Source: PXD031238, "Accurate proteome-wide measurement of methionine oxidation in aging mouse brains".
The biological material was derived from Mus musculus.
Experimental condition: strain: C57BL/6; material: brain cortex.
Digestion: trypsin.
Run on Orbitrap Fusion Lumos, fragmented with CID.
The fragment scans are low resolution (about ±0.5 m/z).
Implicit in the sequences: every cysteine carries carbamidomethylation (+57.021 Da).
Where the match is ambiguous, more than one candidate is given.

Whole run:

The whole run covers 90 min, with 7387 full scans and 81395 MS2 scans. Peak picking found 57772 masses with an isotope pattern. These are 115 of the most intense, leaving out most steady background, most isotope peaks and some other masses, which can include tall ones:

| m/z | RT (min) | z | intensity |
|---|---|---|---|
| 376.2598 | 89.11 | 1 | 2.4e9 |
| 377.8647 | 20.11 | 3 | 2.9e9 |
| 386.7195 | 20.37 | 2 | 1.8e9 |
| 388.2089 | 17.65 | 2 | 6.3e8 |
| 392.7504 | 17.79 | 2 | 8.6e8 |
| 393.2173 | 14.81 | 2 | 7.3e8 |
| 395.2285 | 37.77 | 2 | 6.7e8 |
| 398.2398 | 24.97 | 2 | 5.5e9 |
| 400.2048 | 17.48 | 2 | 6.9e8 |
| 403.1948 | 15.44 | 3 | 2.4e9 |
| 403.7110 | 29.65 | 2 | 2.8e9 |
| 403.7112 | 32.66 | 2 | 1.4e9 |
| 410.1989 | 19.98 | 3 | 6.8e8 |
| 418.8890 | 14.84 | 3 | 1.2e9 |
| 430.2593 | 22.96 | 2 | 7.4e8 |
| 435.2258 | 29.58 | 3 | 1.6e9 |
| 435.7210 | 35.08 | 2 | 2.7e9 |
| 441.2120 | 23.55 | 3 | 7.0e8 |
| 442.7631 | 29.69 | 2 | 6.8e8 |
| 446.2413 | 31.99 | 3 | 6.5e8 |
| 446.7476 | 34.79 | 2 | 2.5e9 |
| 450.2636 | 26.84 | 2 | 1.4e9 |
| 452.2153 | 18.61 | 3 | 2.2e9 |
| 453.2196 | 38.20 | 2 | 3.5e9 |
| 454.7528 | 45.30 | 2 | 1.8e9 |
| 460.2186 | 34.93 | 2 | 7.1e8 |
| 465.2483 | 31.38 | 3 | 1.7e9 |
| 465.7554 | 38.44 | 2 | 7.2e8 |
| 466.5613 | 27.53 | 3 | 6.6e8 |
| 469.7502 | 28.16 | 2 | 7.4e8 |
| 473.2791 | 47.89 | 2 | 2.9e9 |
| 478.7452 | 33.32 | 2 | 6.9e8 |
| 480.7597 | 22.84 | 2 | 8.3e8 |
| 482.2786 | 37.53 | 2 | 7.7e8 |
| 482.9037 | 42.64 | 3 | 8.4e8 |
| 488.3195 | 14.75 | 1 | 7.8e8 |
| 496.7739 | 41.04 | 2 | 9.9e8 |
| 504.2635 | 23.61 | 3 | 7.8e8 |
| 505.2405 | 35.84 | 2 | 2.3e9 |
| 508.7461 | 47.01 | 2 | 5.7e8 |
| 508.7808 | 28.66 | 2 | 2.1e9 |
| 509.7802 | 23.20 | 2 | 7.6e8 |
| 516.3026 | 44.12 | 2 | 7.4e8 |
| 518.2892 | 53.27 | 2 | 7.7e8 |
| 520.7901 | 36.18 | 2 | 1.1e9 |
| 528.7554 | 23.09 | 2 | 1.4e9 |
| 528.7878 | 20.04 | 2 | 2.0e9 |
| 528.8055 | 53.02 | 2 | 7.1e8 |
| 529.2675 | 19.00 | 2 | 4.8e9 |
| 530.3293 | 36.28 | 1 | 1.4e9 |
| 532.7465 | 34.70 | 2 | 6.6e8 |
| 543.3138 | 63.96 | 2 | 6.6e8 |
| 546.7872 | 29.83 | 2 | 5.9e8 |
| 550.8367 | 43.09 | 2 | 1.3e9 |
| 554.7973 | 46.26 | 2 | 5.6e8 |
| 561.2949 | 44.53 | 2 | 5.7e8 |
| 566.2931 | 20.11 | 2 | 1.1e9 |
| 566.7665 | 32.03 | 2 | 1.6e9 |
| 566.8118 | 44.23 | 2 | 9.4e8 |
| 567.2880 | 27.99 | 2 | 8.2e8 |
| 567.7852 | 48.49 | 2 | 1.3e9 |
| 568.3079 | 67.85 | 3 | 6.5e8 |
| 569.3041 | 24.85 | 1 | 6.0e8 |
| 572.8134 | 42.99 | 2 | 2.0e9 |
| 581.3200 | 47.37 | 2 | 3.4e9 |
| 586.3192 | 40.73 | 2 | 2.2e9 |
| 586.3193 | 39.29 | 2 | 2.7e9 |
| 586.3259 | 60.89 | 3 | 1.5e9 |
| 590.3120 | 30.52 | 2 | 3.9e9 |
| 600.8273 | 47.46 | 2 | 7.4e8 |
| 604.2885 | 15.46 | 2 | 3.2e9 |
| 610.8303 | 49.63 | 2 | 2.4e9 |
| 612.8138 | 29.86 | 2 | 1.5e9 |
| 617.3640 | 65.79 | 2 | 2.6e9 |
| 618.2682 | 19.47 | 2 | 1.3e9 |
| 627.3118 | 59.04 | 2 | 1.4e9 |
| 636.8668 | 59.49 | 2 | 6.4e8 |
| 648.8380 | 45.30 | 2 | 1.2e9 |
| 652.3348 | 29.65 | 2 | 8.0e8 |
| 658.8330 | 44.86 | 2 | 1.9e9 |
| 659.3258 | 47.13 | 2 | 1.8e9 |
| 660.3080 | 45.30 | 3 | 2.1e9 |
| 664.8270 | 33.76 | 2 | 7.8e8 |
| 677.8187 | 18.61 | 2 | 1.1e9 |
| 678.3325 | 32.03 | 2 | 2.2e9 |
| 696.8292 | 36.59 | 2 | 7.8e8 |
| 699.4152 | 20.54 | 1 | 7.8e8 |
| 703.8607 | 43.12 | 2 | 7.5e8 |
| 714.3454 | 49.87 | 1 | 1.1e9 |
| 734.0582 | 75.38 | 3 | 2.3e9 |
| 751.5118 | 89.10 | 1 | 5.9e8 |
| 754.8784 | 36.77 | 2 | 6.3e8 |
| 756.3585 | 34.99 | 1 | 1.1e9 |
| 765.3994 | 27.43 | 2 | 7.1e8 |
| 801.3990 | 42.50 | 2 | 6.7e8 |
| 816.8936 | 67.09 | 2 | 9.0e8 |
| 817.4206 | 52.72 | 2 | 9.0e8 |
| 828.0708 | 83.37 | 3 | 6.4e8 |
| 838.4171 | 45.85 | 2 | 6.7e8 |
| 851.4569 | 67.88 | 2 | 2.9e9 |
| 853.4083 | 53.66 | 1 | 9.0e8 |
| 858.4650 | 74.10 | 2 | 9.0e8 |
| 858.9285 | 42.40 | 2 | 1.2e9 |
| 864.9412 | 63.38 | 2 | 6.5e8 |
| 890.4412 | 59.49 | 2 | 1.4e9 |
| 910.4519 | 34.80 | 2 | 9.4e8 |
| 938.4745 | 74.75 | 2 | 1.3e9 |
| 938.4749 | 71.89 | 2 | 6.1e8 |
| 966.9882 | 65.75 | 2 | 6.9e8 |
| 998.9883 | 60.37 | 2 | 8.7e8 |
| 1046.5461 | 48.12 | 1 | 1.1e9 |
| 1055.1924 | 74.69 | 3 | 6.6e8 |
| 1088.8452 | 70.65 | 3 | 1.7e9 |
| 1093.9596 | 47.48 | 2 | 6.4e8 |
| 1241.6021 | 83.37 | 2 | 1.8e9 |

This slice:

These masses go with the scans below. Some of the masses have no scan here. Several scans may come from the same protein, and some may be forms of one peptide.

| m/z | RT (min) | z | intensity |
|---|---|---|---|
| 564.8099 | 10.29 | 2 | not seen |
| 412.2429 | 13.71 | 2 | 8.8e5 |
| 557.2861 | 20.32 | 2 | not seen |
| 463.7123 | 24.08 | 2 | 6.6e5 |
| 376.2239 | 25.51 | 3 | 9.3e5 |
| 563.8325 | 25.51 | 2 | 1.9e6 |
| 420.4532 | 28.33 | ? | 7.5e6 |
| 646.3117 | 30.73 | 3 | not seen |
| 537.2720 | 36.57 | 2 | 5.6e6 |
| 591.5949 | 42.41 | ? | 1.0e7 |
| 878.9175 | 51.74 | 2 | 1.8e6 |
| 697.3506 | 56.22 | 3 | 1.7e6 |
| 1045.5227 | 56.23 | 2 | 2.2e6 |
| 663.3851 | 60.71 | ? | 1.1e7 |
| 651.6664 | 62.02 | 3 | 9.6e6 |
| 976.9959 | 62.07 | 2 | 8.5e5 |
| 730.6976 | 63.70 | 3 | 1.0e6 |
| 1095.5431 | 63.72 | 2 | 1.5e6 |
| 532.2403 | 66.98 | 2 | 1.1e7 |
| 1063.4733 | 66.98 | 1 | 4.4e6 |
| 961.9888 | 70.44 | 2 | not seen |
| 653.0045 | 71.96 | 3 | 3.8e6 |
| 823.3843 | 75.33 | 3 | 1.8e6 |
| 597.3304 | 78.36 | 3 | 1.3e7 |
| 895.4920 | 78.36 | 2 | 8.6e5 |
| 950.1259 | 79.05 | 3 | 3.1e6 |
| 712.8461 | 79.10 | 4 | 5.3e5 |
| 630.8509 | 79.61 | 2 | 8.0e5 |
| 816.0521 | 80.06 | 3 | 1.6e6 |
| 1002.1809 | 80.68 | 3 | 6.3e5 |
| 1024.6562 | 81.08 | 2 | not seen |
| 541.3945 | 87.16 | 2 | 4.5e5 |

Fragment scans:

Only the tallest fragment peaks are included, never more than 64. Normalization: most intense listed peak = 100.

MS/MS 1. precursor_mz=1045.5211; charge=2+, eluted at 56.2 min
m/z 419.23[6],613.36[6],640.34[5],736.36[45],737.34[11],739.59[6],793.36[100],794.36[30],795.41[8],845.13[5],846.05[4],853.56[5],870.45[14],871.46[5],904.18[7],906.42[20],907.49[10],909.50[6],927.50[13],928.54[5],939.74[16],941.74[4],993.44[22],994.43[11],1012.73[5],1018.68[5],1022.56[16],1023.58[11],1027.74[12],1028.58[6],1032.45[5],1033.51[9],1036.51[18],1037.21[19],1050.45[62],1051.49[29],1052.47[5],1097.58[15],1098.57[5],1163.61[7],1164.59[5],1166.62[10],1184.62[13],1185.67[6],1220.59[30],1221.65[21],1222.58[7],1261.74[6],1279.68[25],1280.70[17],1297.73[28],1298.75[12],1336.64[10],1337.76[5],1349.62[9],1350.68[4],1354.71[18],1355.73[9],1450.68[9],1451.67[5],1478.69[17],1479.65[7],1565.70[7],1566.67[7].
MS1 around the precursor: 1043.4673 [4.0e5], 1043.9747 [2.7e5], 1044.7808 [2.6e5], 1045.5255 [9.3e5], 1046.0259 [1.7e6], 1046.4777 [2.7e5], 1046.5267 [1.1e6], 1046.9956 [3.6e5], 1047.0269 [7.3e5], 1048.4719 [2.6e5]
Candidate sequences:
  LVAQLDTEGIGSLGPGYEDR (0.99)
Source protein: Immunoglobulin superfamily member 8 (Igsf8, Q8R366)
Labelled peaks: y3 = 419.23, b6 = 640.34, y6 = 736.36, y6 M+1 = 737.34, y7 = 793.36, y7 M+1 = 794.36, b8-NH3 = 853.56, b8 = 870.45, b8 M+1 = 871.46, y17++ = 904.18, y8 = 906.42, y8 M+1 = 907.49, b9-H2O = 909.50, b9 = 927.50, b9 M+1 = 928.54, y18++ = 939.74, y9 = 993.44, y9 M+1 = 994.43, b10-H2O = 1022.56, y10-H2O = 1032.45, y10-NH3 = 1033.51, prec-H2O++ = 1036.51, y10 = 1050.45, y10 M+1 = 1051.49, b11 = 1097.58, b11 M+1 = 1098.57, y11 = 1163.61, y11 M+1 = 1164.59, b12-H2O = 1166.62, b12 = 1184.62, b12 M+1 = 1185.67, y12 = 1220.59, y12 M+1 = 1221.65, b13-H2O = 1279.68, b13 = 1297.73, b13 M+1 = 1298.75, b14-H2O = 1336.64, y13 = 1349.62, y13 M+1 = 1350.68, b14 = 1354.71, b14 M+1 = 1355.73, y14 = 1450.68, y15 = 1565.70, y15 M+1 = 1566.67

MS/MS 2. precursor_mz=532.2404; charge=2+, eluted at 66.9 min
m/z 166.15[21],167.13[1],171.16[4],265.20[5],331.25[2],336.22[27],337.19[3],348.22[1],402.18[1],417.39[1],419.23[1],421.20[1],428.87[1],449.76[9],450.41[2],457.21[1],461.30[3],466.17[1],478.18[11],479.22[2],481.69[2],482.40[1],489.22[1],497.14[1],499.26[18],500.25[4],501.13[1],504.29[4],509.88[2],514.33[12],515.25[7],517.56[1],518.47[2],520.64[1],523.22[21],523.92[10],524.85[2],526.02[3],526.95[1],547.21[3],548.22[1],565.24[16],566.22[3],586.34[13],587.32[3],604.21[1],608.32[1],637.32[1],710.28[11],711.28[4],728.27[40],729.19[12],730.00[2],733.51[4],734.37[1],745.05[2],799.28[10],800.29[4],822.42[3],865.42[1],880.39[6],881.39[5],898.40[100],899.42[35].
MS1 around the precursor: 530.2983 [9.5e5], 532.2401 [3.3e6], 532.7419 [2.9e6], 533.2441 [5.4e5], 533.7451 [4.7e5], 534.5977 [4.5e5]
Candidate sequences:
  DSQFSYAVF (0.99)
Source protein: Immunoglobulin superfamily member 8 (Igsf8, Q8R366)
Labelled peaks: y1 = 166.15, y2 = 265.20, y3 = 336.22, b4-NH3 = 461.30, b4 = 478.18, b4 M+1 = 479.22, y4 = 499.26, y4 M+1 = 500.25, prec-H2O++ = 523.22, b5-H2O = 547.21, b5 = 565.24, b5 M+1 = 566.22, y5 = 586.34, y5 M+1 = 587.32, b6-H2O = 710.28, b6 = 728.27, b6 M+1 = 729.19, y6 = 733.51, y6 M+1 = 734.37, b7 = 799.28, b7 M+1 = 800.29, b8-H2O = 880.39, b8 = 898.40, b8 M+1 = 899.42

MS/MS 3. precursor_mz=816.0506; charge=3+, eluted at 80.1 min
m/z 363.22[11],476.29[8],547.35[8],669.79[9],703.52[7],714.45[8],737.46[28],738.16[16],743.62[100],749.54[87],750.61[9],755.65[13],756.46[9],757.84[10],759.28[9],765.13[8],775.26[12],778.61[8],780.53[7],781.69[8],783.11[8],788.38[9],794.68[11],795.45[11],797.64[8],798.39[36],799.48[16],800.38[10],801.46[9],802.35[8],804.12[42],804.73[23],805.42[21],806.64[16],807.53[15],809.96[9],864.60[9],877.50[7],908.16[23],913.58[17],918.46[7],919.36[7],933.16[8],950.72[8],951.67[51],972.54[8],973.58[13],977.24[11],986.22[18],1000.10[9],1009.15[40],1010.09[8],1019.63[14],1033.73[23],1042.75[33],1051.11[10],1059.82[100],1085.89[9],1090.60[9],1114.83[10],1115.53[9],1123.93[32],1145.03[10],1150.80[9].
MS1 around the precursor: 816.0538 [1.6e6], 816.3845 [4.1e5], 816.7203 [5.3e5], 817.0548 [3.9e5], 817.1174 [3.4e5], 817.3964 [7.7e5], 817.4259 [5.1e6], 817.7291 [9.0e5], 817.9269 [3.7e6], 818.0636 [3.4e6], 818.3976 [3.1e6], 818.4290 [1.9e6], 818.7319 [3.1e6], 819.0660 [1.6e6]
Candidate sequences:
  SLQTDSSNTDTALATLEEALSEK plus a sodium ion in place of a proton (+21.982 Da), site not determined (0.90)
Source protein: ERC protein 2 (Erc2, Q6PH08)
Labelled peaks: y3 = 363.22, y4 = 476.29, y5 = 547.35, b14++ = 714.45, b15++ = 765.13, y7-NH3 = 788.38, y7 = 805.42, y16++ = 864.60, y17++ = 908.16, y8 = 918.46, b18++ = 950.72, y18++ = 951.67, b19++ = 986.22, y19++ = 1009.15, y9 = 1019.63, b20-H2O++ = 1033.73, b20++ = 1042.75, y20++ = 1059.82, y10 = 1090.60, y21++ = 1123.93, b22++ = 1150.80

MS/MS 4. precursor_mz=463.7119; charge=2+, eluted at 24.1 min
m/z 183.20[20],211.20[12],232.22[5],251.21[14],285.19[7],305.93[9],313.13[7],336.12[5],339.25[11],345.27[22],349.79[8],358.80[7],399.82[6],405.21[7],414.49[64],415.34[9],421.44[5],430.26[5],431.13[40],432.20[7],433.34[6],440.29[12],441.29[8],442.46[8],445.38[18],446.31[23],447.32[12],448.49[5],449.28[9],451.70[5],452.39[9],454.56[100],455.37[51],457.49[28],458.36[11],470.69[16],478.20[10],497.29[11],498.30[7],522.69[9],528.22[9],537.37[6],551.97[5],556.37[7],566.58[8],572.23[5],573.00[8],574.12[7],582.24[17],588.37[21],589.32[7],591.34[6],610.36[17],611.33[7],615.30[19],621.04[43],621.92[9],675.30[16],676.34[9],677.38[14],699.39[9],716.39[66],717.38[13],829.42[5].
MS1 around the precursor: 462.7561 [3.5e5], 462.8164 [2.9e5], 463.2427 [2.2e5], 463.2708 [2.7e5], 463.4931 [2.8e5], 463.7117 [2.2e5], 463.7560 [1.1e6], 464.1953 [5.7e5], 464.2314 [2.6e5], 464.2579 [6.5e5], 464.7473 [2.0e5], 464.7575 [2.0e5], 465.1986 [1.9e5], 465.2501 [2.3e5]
Candidate sequences: no reliable match

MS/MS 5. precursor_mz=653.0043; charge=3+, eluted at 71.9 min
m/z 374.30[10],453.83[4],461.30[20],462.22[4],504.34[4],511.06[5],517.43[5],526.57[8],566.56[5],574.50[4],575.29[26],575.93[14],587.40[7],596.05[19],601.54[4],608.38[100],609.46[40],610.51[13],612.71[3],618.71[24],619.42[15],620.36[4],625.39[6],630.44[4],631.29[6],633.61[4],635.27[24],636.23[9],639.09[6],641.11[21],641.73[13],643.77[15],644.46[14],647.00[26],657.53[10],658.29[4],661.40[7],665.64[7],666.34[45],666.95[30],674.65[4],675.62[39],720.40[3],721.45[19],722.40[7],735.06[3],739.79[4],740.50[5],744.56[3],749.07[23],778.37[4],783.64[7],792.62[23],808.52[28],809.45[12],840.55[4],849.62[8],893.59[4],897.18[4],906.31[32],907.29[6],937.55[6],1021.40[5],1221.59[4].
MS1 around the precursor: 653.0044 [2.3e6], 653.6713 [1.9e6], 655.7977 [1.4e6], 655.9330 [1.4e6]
Candidate sequences:
  KLM(ox)LDTWNESIFSNIK isolated at M+2 (0.99)
Source protein: Cullin-5 (Cul5, Q9D5V5)
Labelled peaks: y3 = 374.30, y4 = 461.30, y4 M+1 = 462.22, y9++ = 526.57, b9++ = 574.50, y5 = 608.38, y5 M+1 = 609.46, y10++ = 619.42, b11++ = 674.65, y6 = 721.45, y6 M+1 = 722.40, y7 = 808.52, y7 M+1 = 809.45, y8 = 937.55

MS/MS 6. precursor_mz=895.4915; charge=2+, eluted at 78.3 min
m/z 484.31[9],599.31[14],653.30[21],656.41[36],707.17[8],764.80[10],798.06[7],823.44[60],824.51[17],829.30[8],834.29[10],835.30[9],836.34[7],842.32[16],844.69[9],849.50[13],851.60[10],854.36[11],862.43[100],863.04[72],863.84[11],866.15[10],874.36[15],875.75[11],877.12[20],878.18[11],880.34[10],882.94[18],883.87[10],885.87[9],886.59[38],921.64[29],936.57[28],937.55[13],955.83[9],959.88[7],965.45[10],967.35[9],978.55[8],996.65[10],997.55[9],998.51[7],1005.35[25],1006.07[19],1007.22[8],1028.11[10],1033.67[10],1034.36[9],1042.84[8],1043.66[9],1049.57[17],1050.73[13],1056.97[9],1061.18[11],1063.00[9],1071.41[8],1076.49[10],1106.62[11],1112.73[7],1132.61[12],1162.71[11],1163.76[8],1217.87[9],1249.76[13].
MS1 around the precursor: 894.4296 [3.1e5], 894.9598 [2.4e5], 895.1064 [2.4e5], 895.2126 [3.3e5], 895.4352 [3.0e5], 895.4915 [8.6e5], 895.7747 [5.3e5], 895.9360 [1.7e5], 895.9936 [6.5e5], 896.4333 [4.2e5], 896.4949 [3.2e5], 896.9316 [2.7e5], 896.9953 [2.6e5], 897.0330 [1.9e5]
Candidate sequences:
  IM(ox)DYSLLLGIHDIIR isolated at M+2 (0.99)
Source protein: Phosphatidylinositol 5-phosphate 4-kinase type-2 gamma (Pip4k2c, Q91XU3)
Labelled peaks: y5 = 653.30, y7 = 823.44, y7 M+1 = 824.51, b7-H2O = 834.29, y8 = 936.57, y8 M+1 = 937.55, b8 = 965.45, y9 = 1049.57, y9 M+1 = 1050.73, y10 = 1162.71, y10 M+1 = 1163.76, y11 = 1249.76

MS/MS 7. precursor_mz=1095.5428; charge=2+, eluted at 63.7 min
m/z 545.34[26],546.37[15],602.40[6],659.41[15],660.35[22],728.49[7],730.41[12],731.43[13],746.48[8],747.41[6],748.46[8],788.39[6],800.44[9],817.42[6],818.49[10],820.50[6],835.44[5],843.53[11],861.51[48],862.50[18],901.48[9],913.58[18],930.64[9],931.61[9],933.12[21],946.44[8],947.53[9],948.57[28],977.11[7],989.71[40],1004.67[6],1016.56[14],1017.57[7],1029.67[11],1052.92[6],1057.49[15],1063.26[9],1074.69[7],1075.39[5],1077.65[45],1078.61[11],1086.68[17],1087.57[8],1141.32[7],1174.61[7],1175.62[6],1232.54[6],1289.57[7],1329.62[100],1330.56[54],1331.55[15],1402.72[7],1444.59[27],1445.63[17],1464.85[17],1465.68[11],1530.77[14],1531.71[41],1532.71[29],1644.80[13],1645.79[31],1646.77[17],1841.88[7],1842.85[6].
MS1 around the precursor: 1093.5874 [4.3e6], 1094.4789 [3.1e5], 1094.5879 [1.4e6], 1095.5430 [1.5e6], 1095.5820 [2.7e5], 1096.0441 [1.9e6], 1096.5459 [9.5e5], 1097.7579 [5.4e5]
Candidate sequences:
  LVLGYLSDPSEDLQDPVSDK (0.99)
Source protein: Phospholipase D1 (Pld1, Q9Z280)
Labelled peaks: y5 = 545.34, b5 = 546.37, b6 = 659.41, y6 = 660.35, b7-H2O = 728.49, b7 = 746.48, y7 = 788.39, b8-H2O = 843.53, b8 = 861.51, b8 M+1 = 862.50, y8 = 901.48, a9 = 930.64, y17++ = 933.12, y18++ = 989.71, y9 = 1016.56, prec-H2O++ = 1086.68, b11 = 1174.61, b11 M+1 = 1175.62, y11 = 1232.54, b12 = 1289.57, y12 = 1329.62, y12 M+1 = 1330.56, b13 = 1402.72, y13 = 1444.59, y13 M+1 = 1445.63, b14 = 1530.77, y14 = 1531.71, y14 M+1 = 1532.71, y15 = 1644.80, b15 = 1645.79, b15 M+1 = 1646.77, b17 = 1841.88, b17 M+1 = 1842.85

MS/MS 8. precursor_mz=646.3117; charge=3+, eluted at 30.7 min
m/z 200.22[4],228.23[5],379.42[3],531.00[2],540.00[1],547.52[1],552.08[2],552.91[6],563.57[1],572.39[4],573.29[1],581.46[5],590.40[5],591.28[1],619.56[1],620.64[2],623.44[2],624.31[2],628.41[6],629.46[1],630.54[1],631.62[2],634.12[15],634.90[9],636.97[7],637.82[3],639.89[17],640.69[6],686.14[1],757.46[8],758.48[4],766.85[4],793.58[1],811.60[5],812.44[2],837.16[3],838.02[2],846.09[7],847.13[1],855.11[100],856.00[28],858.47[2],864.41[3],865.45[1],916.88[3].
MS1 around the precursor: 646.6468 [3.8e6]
Candidate sequences:
  NISSEHSM(ox)SSTPLTIGEK isolated at M+3 (0.99)
Source protein: Bone morphogenetic protein receptor type-2 (Bmpr2, O35607)
Labelled peaks: a2 = 200.22, b2 = 228.23, y7++ = 379.42, y11++ = 590.40, y12++ = 634.12, y7 = 757.46, y7 M+1 = 758.48, y14++ = 766.85

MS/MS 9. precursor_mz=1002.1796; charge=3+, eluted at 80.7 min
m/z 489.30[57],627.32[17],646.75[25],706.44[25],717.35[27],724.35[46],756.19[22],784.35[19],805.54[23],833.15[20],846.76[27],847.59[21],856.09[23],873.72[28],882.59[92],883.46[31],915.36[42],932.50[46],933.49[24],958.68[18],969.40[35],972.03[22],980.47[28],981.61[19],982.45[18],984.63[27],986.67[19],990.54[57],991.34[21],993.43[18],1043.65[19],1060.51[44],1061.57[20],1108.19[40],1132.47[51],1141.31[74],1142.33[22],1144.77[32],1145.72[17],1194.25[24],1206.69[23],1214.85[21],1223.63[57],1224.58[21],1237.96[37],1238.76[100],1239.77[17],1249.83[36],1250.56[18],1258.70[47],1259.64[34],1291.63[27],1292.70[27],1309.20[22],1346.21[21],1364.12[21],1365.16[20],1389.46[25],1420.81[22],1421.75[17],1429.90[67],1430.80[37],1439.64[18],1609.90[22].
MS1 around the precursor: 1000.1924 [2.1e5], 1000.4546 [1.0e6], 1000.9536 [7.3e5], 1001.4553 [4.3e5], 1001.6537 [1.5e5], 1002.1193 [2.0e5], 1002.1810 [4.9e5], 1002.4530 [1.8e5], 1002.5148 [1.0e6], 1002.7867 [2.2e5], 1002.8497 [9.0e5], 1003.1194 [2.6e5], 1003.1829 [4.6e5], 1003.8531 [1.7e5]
Candidate sequences:
  VQTFTFPETQFIAVTAYQNTDITQLK (0.90)
Source protein: T-box brain protein 1 (Tbr1, Q64336)
Labelled peaks: y4 = 489.30, b6-H2O = 706.44, y6 = 717.35, b6 = 724.35, b13++ = 756.19, b14++ = 805.54, b15++ = 856.09, b16-H2O++ = 882.59, y8 = 932.50, y8 M+1 = 933.49, y9 = 1060.51, y9 M+1 = 1061.57, y20++ = 1141.31, b20++ = 1144.77, y21++ = 1214.85, y10 = 1223.63, y10 M+1 = 1224.58, b22-H2O++ = 1249.83, b22++ = 1258.70, b23++ = 1309.20, b24-H2O++ = 1364.12, y24++ = 1389.46, b25-H2O++ = 1420.81, b25++ = 1429.90, b12 = 1439.64, b14 = 1609.90

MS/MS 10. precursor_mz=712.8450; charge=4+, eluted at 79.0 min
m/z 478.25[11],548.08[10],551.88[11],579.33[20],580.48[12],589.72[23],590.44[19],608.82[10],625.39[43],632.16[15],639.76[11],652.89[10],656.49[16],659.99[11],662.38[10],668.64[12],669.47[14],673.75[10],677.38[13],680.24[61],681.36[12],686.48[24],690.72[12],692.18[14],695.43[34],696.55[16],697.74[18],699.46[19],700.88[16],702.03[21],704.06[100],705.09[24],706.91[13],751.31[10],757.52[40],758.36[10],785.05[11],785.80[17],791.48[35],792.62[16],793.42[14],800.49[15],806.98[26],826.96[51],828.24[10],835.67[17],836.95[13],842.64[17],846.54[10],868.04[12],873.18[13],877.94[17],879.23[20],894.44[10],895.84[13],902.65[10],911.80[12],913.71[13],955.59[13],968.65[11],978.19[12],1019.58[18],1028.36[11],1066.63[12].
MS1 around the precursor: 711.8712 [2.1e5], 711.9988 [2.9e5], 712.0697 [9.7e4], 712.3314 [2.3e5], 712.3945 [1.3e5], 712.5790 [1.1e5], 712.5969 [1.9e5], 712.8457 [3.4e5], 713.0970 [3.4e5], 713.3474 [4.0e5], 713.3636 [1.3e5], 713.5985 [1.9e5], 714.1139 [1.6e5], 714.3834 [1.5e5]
Candidate sequences:
  DLEEHIISAGLADM(ox)VAAAETITTDSEK isolated at M+2 (0.90)
Source protein: Cullin-5 (Cul5, Q9D5V5)
Labelled peaks: y4 = 478.25, y5 = 579.33, b12++ = 625.39, y13++ = 668.64, y6 = 680.24, y6 M+1 = 681.36, y8 = 894.44, y19++ = 955.59

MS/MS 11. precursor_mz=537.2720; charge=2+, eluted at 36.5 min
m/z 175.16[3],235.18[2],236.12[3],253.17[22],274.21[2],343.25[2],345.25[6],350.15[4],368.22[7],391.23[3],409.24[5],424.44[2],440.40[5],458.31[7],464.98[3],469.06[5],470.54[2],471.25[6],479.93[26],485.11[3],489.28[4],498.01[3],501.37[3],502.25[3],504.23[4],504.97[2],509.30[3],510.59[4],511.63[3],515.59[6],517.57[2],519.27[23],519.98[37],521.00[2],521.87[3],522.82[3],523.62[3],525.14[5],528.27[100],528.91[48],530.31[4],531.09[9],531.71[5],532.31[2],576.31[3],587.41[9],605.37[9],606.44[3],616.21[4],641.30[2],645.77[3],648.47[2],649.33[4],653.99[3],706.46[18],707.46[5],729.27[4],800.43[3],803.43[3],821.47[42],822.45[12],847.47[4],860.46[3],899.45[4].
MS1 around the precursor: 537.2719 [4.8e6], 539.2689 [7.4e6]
Candidate sequences:
  DHDTFLAVR (0.99)
Source protein: Vesicular integral-membrane protein VIP36 (Lman2, Q9DBH5)
Labelled peaks: y1 = 175.16, b2 = 253.17, y2 = 274.21, y3 = 345.25, b3-H2O = 350.15, b3 = 368.22, y4 = 458.31, y8++ = 479.93, prec-H2O++ = 528.27, y5-H2O = 587.41, y5 = 605.37, y5 M+1 = 606.44, b5 = 616.21, y6 = 706.46, y6 M+1 = 707.46, b6 = 729.27, b7 = 800.43, y7-H2O = 803.43, y7 = 821.47, y7 M+1 = 822.45, b8 = 899.45

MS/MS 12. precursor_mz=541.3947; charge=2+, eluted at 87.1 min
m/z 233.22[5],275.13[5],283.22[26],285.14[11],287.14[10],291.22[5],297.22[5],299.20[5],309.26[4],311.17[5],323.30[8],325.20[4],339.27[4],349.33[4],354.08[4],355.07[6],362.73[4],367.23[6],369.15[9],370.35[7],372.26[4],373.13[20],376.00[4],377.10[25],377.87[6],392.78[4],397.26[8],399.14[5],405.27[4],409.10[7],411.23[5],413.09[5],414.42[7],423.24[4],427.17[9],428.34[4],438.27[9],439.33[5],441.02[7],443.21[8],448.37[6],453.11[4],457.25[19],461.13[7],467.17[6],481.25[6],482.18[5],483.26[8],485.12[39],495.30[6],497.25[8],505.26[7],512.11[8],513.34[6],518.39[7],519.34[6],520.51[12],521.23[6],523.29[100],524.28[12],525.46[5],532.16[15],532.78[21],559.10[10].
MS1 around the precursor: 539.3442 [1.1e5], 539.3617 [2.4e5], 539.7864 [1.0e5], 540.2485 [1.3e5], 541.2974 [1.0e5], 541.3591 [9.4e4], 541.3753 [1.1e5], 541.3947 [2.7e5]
Candidate sequences: no peptide assigned

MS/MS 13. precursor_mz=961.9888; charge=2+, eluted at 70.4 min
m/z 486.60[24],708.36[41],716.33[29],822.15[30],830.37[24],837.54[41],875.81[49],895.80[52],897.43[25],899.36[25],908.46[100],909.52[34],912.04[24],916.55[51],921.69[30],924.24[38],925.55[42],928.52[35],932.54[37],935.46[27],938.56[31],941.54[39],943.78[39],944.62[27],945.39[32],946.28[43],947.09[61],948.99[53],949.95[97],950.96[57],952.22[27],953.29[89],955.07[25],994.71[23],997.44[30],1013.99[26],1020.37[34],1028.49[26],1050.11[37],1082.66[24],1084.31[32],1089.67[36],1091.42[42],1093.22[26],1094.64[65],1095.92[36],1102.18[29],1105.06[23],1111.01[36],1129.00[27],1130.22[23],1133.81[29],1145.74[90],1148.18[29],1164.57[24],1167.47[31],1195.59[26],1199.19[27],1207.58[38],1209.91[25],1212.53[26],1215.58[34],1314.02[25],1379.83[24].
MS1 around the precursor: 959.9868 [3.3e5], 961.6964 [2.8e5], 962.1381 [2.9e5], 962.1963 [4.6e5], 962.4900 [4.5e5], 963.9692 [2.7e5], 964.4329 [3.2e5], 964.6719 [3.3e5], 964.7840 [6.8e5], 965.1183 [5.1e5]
Candidate sequences:
  EETDQLLSVAEGSYLIR (0.90)
Source protein: N-chimaerin (Chn1, Q91V57)
Labelled peaks: y6 = 708.36, b6 = 716.33, y7 = 837.54, y16++ = 897.43, b8-NH3 = 899.36, y8 = 908.46, y8 M+1 = 909.52, b8 = 916.55, prec-H2O++ = 953.29, y10 = 1094.64, y11 = 1207.58, b11 = 1215.58

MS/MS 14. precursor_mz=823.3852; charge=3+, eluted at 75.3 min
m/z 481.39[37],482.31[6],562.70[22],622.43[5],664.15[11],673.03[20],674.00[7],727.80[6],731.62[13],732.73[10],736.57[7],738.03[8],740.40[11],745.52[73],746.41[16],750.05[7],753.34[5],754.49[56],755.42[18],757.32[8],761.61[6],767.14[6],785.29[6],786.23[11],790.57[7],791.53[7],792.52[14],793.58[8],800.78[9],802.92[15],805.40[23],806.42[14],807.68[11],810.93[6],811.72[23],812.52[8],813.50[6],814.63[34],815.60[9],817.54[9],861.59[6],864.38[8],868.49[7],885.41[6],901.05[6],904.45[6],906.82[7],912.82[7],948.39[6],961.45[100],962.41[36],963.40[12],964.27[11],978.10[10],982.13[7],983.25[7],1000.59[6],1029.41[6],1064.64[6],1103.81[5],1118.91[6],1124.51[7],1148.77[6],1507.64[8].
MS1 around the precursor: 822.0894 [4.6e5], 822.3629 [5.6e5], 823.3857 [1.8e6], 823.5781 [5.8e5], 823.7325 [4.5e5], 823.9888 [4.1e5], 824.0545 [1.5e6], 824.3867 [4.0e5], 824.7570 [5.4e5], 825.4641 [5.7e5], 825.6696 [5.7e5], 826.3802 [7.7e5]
Candidate sequences:
  DNFHGLAIFLDTYPNDETTER (0.95)
Source protein: Vesicular integral-membrane protein VIP36 (Lman2, Q9DBH5)
Labelled peaks: y8++ = 481.39, y9++ = 562.70, b11++ = 622.43, b12++ = 673.03, b13-H2O++ = 745.52, b13++ = 754.49, y13++ = 800.78, b14++ = 802.92, prec-H2O+++ = 817.54, y7 = 864.38, b8 = 868.49, y8 = 961.45, y8 M+1 = 962.41, y17++ = 978.10, b17++ = 982.13, y9 = 1124.51, b13 = 1507.64

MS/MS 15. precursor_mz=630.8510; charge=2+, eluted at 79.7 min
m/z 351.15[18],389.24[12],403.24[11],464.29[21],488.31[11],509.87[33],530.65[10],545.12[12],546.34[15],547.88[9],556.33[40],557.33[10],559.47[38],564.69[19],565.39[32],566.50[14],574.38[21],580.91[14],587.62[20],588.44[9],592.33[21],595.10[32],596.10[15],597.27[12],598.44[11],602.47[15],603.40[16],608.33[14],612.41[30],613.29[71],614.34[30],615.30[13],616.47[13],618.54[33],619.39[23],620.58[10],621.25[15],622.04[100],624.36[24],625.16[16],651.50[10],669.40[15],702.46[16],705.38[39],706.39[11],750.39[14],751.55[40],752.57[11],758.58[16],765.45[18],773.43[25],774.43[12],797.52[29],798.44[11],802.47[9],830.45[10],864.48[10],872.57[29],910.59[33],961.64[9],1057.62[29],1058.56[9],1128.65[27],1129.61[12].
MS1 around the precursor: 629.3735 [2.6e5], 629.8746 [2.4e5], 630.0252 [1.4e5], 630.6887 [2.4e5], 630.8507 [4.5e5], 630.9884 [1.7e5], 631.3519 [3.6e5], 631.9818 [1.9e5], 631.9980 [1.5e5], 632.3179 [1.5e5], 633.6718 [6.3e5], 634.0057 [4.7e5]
Candidate sequences:
  IQGSGILQLFAN (0.99)
Source protein: Rap1 GTPase-GDP dissociation stimulator 1 (Rap1gds1, E9Q912)
Labelled peaks: y3 = 351.15, y4 = 464.29, b6 = 556.33, b6 M+1 = 557.33, y5 = 592.33, prec-H2O++ = 622.04, b7 = 669.40, y6 = 705.38, y6 M+1 = 706.39, b8 = 797.52, b8 M+1 = 798.44, b9 = 910.59, b10 = 1057.62, b10 M+1 = 1058.56, b11 = 1128.65

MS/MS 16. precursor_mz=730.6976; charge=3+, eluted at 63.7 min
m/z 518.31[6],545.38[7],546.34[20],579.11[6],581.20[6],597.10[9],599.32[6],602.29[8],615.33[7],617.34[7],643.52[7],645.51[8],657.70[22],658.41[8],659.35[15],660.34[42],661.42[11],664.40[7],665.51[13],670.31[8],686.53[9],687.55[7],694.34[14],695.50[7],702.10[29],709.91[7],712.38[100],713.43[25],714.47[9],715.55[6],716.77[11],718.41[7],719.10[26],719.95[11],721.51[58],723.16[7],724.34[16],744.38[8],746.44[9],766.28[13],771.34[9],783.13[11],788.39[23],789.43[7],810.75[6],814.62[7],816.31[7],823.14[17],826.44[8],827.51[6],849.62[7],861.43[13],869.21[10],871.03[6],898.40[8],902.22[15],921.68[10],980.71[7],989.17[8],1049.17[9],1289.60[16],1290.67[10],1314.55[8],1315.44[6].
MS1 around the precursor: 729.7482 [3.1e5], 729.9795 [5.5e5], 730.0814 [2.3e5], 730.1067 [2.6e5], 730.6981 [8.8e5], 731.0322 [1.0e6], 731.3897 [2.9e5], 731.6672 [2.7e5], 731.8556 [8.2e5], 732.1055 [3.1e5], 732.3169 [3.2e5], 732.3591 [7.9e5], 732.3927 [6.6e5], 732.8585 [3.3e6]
Same neutral mass as scan 7, in a different charge state and at about the same time. The peaks in common include that scan's b5, b6, b7, b8, b12, y5, y6 and y7.
Candidate sequences:
  LVLGYLSDPSEDLQDPVSDK (0.90)
Source protein: Phospholipase D1 (Pld1, Q9Z280)
Labelled peaks: a5 = 518.31, y5 = 545.38, b5 = 546.34, b12++ = 645.51, b6 = 659.35, y6 = 660.34, y6 M+1 = 661.42, y12++ = 665.51, b13++ = 702.10, a7 = 718.41, b7 = 746.44, y14++ or b14++ = 766.28, y7-NH3 = 771.34, y7 = 788.39, y7 M+1 = 789.43, y15++ = 823.14, b8 = 861.43, b17++ = 921.68, b12 = 1289.60, b12 M+1 = 1290.67

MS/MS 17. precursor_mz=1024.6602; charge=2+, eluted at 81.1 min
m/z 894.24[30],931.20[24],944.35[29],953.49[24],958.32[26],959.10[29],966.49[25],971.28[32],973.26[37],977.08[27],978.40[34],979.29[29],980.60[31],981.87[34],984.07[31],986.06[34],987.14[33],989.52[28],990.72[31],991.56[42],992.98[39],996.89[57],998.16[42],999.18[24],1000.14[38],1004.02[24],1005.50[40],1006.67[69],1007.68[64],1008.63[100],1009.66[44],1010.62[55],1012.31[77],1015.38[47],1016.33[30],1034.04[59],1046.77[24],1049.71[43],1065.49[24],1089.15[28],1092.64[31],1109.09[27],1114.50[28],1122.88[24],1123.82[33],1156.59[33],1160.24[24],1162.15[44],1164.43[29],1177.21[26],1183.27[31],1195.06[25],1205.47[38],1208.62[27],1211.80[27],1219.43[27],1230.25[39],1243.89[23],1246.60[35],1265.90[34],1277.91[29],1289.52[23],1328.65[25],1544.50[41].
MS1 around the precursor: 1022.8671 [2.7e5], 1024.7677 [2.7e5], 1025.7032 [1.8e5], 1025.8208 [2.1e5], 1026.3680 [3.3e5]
Candidate sequences: no confident match

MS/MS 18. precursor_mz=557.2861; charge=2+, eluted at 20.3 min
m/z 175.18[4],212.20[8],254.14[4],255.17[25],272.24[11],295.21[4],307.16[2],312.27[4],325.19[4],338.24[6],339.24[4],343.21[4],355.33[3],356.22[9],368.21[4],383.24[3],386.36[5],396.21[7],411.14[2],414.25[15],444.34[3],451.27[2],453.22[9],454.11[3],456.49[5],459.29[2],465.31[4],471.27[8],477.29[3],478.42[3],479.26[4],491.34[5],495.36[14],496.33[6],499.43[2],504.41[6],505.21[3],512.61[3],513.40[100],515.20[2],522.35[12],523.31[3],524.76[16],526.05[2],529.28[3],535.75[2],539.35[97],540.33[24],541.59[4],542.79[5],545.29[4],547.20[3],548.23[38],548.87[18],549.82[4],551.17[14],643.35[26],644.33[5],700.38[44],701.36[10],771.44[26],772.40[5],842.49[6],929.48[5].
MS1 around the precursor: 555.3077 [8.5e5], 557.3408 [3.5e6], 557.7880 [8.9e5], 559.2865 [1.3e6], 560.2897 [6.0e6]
Candidate sequences:
  SPSAAGPSGGGLR (0.99)
Source protein: Sphingosine 1-phosphate receptor 5 (S1pr5, Q91X56)
Labelled peaks: y1 = 175.18, b3-H2O = 254.14, b3-NH3 = 255.17, b3 = 272.24, b4-H2O = 325.19, b4 = 343.21, b5-H2O = 396.21, b5 = 414.25, b6-H2O = 453.22, b6-H2O M+1 = 454.11, y5 = 459.29, y11++ = 465.31, b6 = 471.27, y6-NH3 = 529.28, prec-H2O++ = 548.23, y7 = 643.35, y7 M+1 = 644.33, y8 = 700.38, y8 M+1 = 701.36, y9 = 771.44, y9 M+1 = 772.40, y10 = 842.49, y11 = 929.48

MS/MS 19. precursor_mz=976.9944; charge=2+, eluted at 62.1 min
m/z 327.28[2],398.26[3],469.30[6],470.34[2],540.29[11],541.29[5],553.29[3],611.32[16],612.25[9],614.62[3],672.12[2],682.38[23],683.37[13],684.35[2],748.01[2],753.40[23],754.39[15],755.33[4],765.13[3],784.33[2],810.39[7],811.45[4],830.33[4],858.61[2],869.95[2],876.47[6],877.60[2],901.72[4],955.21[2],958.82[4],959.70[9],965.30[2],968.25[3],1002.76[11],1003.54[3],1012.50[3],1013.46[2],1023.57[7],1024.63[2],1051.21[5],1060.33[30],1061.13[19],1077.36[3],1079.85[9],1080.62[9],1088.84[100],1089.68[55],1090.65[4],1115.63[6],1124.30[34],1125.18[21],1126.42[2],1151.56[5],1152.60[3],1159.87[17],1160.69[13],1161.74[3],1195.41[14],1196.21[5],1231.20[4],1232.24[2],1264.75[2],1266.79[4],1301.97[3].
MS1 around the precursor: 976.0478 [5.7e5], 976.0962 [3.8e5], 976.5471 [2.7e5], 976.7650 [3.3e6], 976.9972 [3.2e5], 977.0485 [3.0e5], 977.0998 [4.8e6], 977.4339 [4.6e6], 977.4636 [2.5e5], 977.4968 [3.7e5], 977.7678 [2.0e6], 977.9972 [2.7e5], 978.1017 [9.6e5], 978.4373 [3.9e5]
Candidate sequences:
  TIEDDDLKFPLIYGEGK (0.90)
Source protein: Protein phosphatase 1H (Ppm1h, Q3UYC0)
Labelled peaks: y5 = 553.29, b7-H2O = 784.33, y8 = 876.47, y8 M+1 = 877.60, y9 = 1023.57, y9 M+1 = 1024.63, b9 = 1077.36, y10 = 1151.56, y10 M+1 = 1152.60, y11 = 1264.75

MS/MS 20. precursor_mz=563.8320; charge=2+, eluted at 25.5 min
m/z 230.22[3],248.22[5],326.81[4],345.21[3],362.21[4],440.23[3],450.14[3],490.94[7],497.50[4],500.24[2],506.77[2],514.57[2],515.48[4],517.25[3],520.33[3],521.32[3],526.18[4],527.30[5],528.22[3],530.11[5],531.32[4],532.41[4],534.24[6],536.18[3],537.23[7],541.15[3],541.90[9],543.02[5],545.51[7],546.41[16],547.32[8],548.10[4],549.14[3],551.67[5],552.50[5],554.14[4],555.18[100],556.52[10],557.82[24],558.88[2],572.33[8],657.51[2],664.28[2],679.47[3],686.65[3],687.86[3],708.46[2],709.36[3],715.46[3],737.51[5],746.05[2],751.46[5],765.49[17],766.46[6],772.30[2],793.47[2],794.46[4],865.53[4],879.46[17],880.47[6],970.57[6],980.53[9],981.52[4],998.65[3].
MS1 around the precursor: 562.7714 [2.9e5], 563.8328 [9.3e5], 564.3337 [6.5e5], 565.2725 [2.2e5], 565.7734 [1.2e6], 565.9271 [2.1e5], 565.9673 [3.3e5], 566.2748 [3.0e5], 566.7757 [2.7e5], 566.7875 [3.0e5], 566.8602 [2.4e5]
Candidate sequences:
  RPTSLPLNTK (0.99)
Source protein: Bone morphogenetic protein receptor type-2 (Bmpr2, O35607)
Labelled peaks: y2-H2O = 230.22, y2 = 248.22, y3-NH3 = 345.21, y3 = 362.21, a5 = 527.30, b5-H2O = 537.23, y5 = 572.33, b7 = 765.49, b7 M+1 = 766.46, b8 = 879.46, b8 M+1 = 880.47, y9 = 970.57, b9 = 980.53, b9 M+1 = 981.52

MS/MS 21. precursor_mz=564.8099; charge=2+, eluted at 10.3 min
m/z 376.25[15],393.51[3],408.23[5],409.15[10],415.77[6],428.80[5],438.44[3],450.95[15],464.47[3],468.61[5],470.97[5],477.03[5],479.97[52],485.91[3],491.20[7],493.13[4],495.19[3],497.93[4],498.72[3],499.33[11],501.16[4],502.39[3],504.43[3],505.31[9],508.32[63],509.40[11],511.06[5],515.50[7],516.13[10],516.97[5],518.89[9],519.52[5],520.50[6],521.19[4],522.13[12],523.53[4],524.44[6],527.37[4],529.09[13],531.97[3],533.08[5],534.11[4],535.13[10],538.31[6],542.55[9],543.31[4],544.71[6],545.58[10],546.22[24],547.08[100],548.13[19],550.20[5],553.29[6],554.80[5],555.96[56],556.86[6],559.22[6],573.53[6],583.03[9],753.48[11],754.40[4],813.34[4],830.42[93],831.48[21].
Candidate sequences:
  AVKPNKDNSR (0.99)
Source protein: Ras/Rap GTPase-activating protein SynGAP (Syngap1, F6SEU4)
Labelled peaks: y3 = 376.25, y8++ = 479.97, y4 = 491.20, prec-H2O++ = 555.96, b7 = 753.48, b7 M+1 = 754.40, y7 = 830.42, y7 M+1 = 831.48

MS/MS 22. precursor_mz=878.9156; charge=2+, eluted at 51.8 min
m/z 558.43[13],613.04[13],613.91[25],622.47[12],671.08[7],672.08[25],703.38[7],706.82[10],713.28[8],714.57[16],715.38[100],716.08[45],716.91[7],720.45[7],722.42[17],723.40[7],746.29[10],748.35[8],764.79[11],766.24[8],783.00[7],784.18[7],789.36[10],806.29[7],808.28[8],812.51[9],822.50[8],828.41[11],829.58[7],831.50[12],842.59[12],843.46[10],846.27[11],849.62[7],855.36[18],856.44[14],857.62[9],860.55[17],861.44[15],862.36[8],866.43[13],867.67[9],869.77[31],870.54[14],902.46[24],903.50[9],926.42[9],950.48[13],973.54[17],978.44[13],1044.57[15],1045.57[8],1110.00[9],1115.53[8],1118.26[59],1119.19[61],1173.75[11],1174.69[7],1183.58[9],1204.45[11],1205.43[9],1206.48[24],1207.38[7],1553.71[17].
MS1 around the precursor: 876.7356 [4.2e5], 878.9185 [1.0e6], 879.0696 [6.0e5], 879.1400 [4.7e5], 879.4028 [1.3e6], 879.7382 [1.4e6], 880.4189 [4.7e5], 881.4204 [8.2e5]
Candidate sequences:
  GFM(ox)ETEAAAQESLGLGK isolated at M+2 (0.65)
  none of these (0.35)
Source protein: Liprin-alpha-2 (Ppfia2, Q8BSS9), if the peptide is right
Labelled peaks: y7 = 703.38, y8 = 831.50, y16++ = 849.62, prec-NH3++ = 869.77, y9 = 902.46, y9 M+1 = 903.50, y10 = 973.54, y11 = 1044.57, y11 M+1 = 1045.57, y12 = 1173.75, y12 M+1 = 1174.69

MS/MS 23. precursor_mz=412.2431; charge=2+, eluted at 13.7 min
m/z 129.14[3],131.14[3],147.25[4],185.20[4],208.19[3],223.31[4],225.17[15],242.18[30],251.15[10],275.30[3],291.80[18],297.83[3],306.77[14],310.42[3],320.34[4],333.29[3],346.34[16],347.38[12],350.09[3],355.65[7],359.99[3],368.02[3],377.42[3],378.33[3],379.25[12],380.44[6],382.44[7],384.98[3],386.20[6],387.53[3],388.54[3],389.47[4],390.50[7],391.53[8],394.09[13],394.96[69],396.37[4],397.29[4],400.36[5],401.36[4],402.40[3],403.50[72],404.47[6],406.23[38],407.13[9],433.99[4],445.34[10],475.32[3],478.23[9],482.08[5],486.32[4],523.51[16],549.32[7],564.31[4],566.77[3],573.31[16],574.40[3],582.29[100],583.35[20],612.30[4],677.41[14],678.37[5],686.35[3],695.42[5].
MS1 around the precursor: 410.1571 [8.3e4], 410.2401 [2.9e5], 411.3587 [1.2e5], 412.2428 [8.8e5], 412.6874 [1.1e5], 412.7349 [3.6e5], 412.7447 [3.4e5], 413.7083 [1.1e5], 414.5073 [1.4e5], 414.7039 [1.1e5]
Candidate sequences:
  LQHVAQK (0.99)
Source protein: A-kinase anchor protein 9 (Akap9, Q70FJ1)
Labelled peaks: y1-H2O = 129.14, y1 = 147.25, b2-NH3 = 225.17, b2 = 242.18, y5++ = 291.80, y3 = 346.34, b3 = 379.25, prec-H2O++ = 403.50, y4 = 445.34, b4 = 478.23, b5 = 549.32, y5 = 582.29, y5 M+1 = 583.35, b6 = 677.41, b6 M+1 = 678.37

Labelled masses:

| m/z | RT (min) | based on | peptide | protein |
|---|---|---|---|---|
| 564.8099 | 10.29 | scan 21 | AVKPNKDNSR | Syngap1 |
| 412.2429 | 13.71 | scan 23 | LQHVAQK | Akap9 |
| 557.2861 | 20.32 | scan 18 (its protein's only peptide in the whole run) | SPSAAGPSGGGLR | S1pr5 (rests on one peptide) |
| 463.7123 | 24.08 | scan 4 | unknown | - |
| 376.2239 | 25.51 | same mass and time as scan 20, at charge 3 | RPTSLPLNTK | Bmpr2 |
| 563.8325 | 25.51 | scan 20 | RPTSLPLNTK | Bmpr2 |
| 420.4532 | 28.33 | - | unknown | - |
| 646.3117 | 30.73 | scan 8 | NISSEHSM(ox)SSTPLTIGEK isolated at M+3 | Bmpr2 |
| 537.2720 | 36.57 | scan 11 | DHDTFLAVR | Lman2 |
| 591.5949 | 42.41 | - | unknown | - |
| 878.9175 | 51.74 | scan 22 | GFM(ox)ETEAAAQESLGLGK isolated at M+2 (uncertain) | Ppfia2, if the peptide is right |
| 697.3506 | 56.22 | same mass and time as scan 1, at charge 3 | LVAQLDTEGIGSLGPGYEDR | Igsf8 |
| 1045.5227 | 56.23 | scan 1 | LVAQLDTEGIGSLGPGYEDR | Igsf8 |
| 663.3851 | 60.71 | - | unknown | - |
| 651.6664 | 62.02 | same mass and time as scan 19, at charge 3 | TIEDDDLKFPLIYGEGK | Ppm1h |
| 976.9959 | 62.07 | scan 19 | TIEDDDLKFPLIYGEGK | Ppm1h |
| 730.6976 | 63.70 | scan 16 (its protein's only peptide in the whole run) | LVLGYLSDPSEDLQDPVSDK | Pld1 (rests on one peptide) |
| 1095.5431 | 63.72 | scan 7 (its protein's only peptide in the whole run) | LVLGYLSDPSEDLQDPVSDK | Pld1 (rests on one peptide) |
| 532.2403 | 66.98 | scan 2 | DSQFSYAVF | Igsf8 |
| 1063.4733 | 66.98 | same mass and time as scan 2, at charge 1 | DSQFSYAVF | Igsf8 |
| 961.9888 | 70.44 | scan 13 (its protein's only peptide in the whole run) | EETDQLLSVAEGSYLIR | Chn1 (rests on one peptide) |
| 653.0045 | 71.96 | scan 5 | KLM(ox)LDTWNESIFSNIK isolated at M+2 | Cul5 |
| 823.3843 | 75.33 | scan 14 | DNFHGLAIFLDTYPNDETTER | Lman2 |
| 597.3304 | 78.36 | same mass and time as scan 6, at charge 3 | IM(ox)DYSLLLGIHDIIR isolated at M+2 | Pip4k2c |
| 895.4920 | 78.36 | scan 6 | IM(ox)DYSLLLGIHDIIR isolated at M+2 | Pip4k2c |
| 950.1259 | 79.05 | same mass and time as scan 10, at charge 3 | DLEEHIISAGLADM(ox)VAAAETITTDSEK isolated at M+2 | Cul5 |
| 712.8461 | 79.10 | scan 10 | DLEEHIISAGLADM(ox)VAAAETITTDSEK isolated at M+2 | Cul5 |
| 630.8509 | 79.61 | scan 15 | IQGSGILQLFAN | Rap1gds1 |
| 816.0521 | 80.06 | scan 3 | SLQTDSSNTDTALATLEEALSEK with a sodium ion in place of a proton (+21.982 Da) (unlocalised) | Erc2 |
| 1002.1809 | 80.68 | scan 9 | VQTFTFPETQFIAVTAYQNTDITQLK | Tbr1 |
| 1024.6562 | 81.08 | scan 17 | unknown | - |
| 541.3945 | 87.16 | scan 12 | unknown | - |

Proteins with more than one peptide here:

- Scans 1 and 2: 2 peptides of Immunoglobulin superfamily member 8 (Igsf8, Q8R366). These scans cover residues 81-89 and 356-375 of its 611 residues.
- Scans 5 and 10: 2 peptides of Cullin-5 (Cul5, Q9D5V5). These scans cover residues 137-152 and 313-339 of its 780 residues.
- Scans 8 and 20: 2 peptides of Bone morphogenetic protein receptor type-2 (Bmpr2, O35607). These scans cover residues 565-582 and 754-763 of its 1038 residues.
- Scans 11 and 14: 2 peptides of Vesicular integral-membrane protein VIP36 (Lman2, Q9DBH5). These scans cover residues 154-174 and 212-220 of its 358 residues.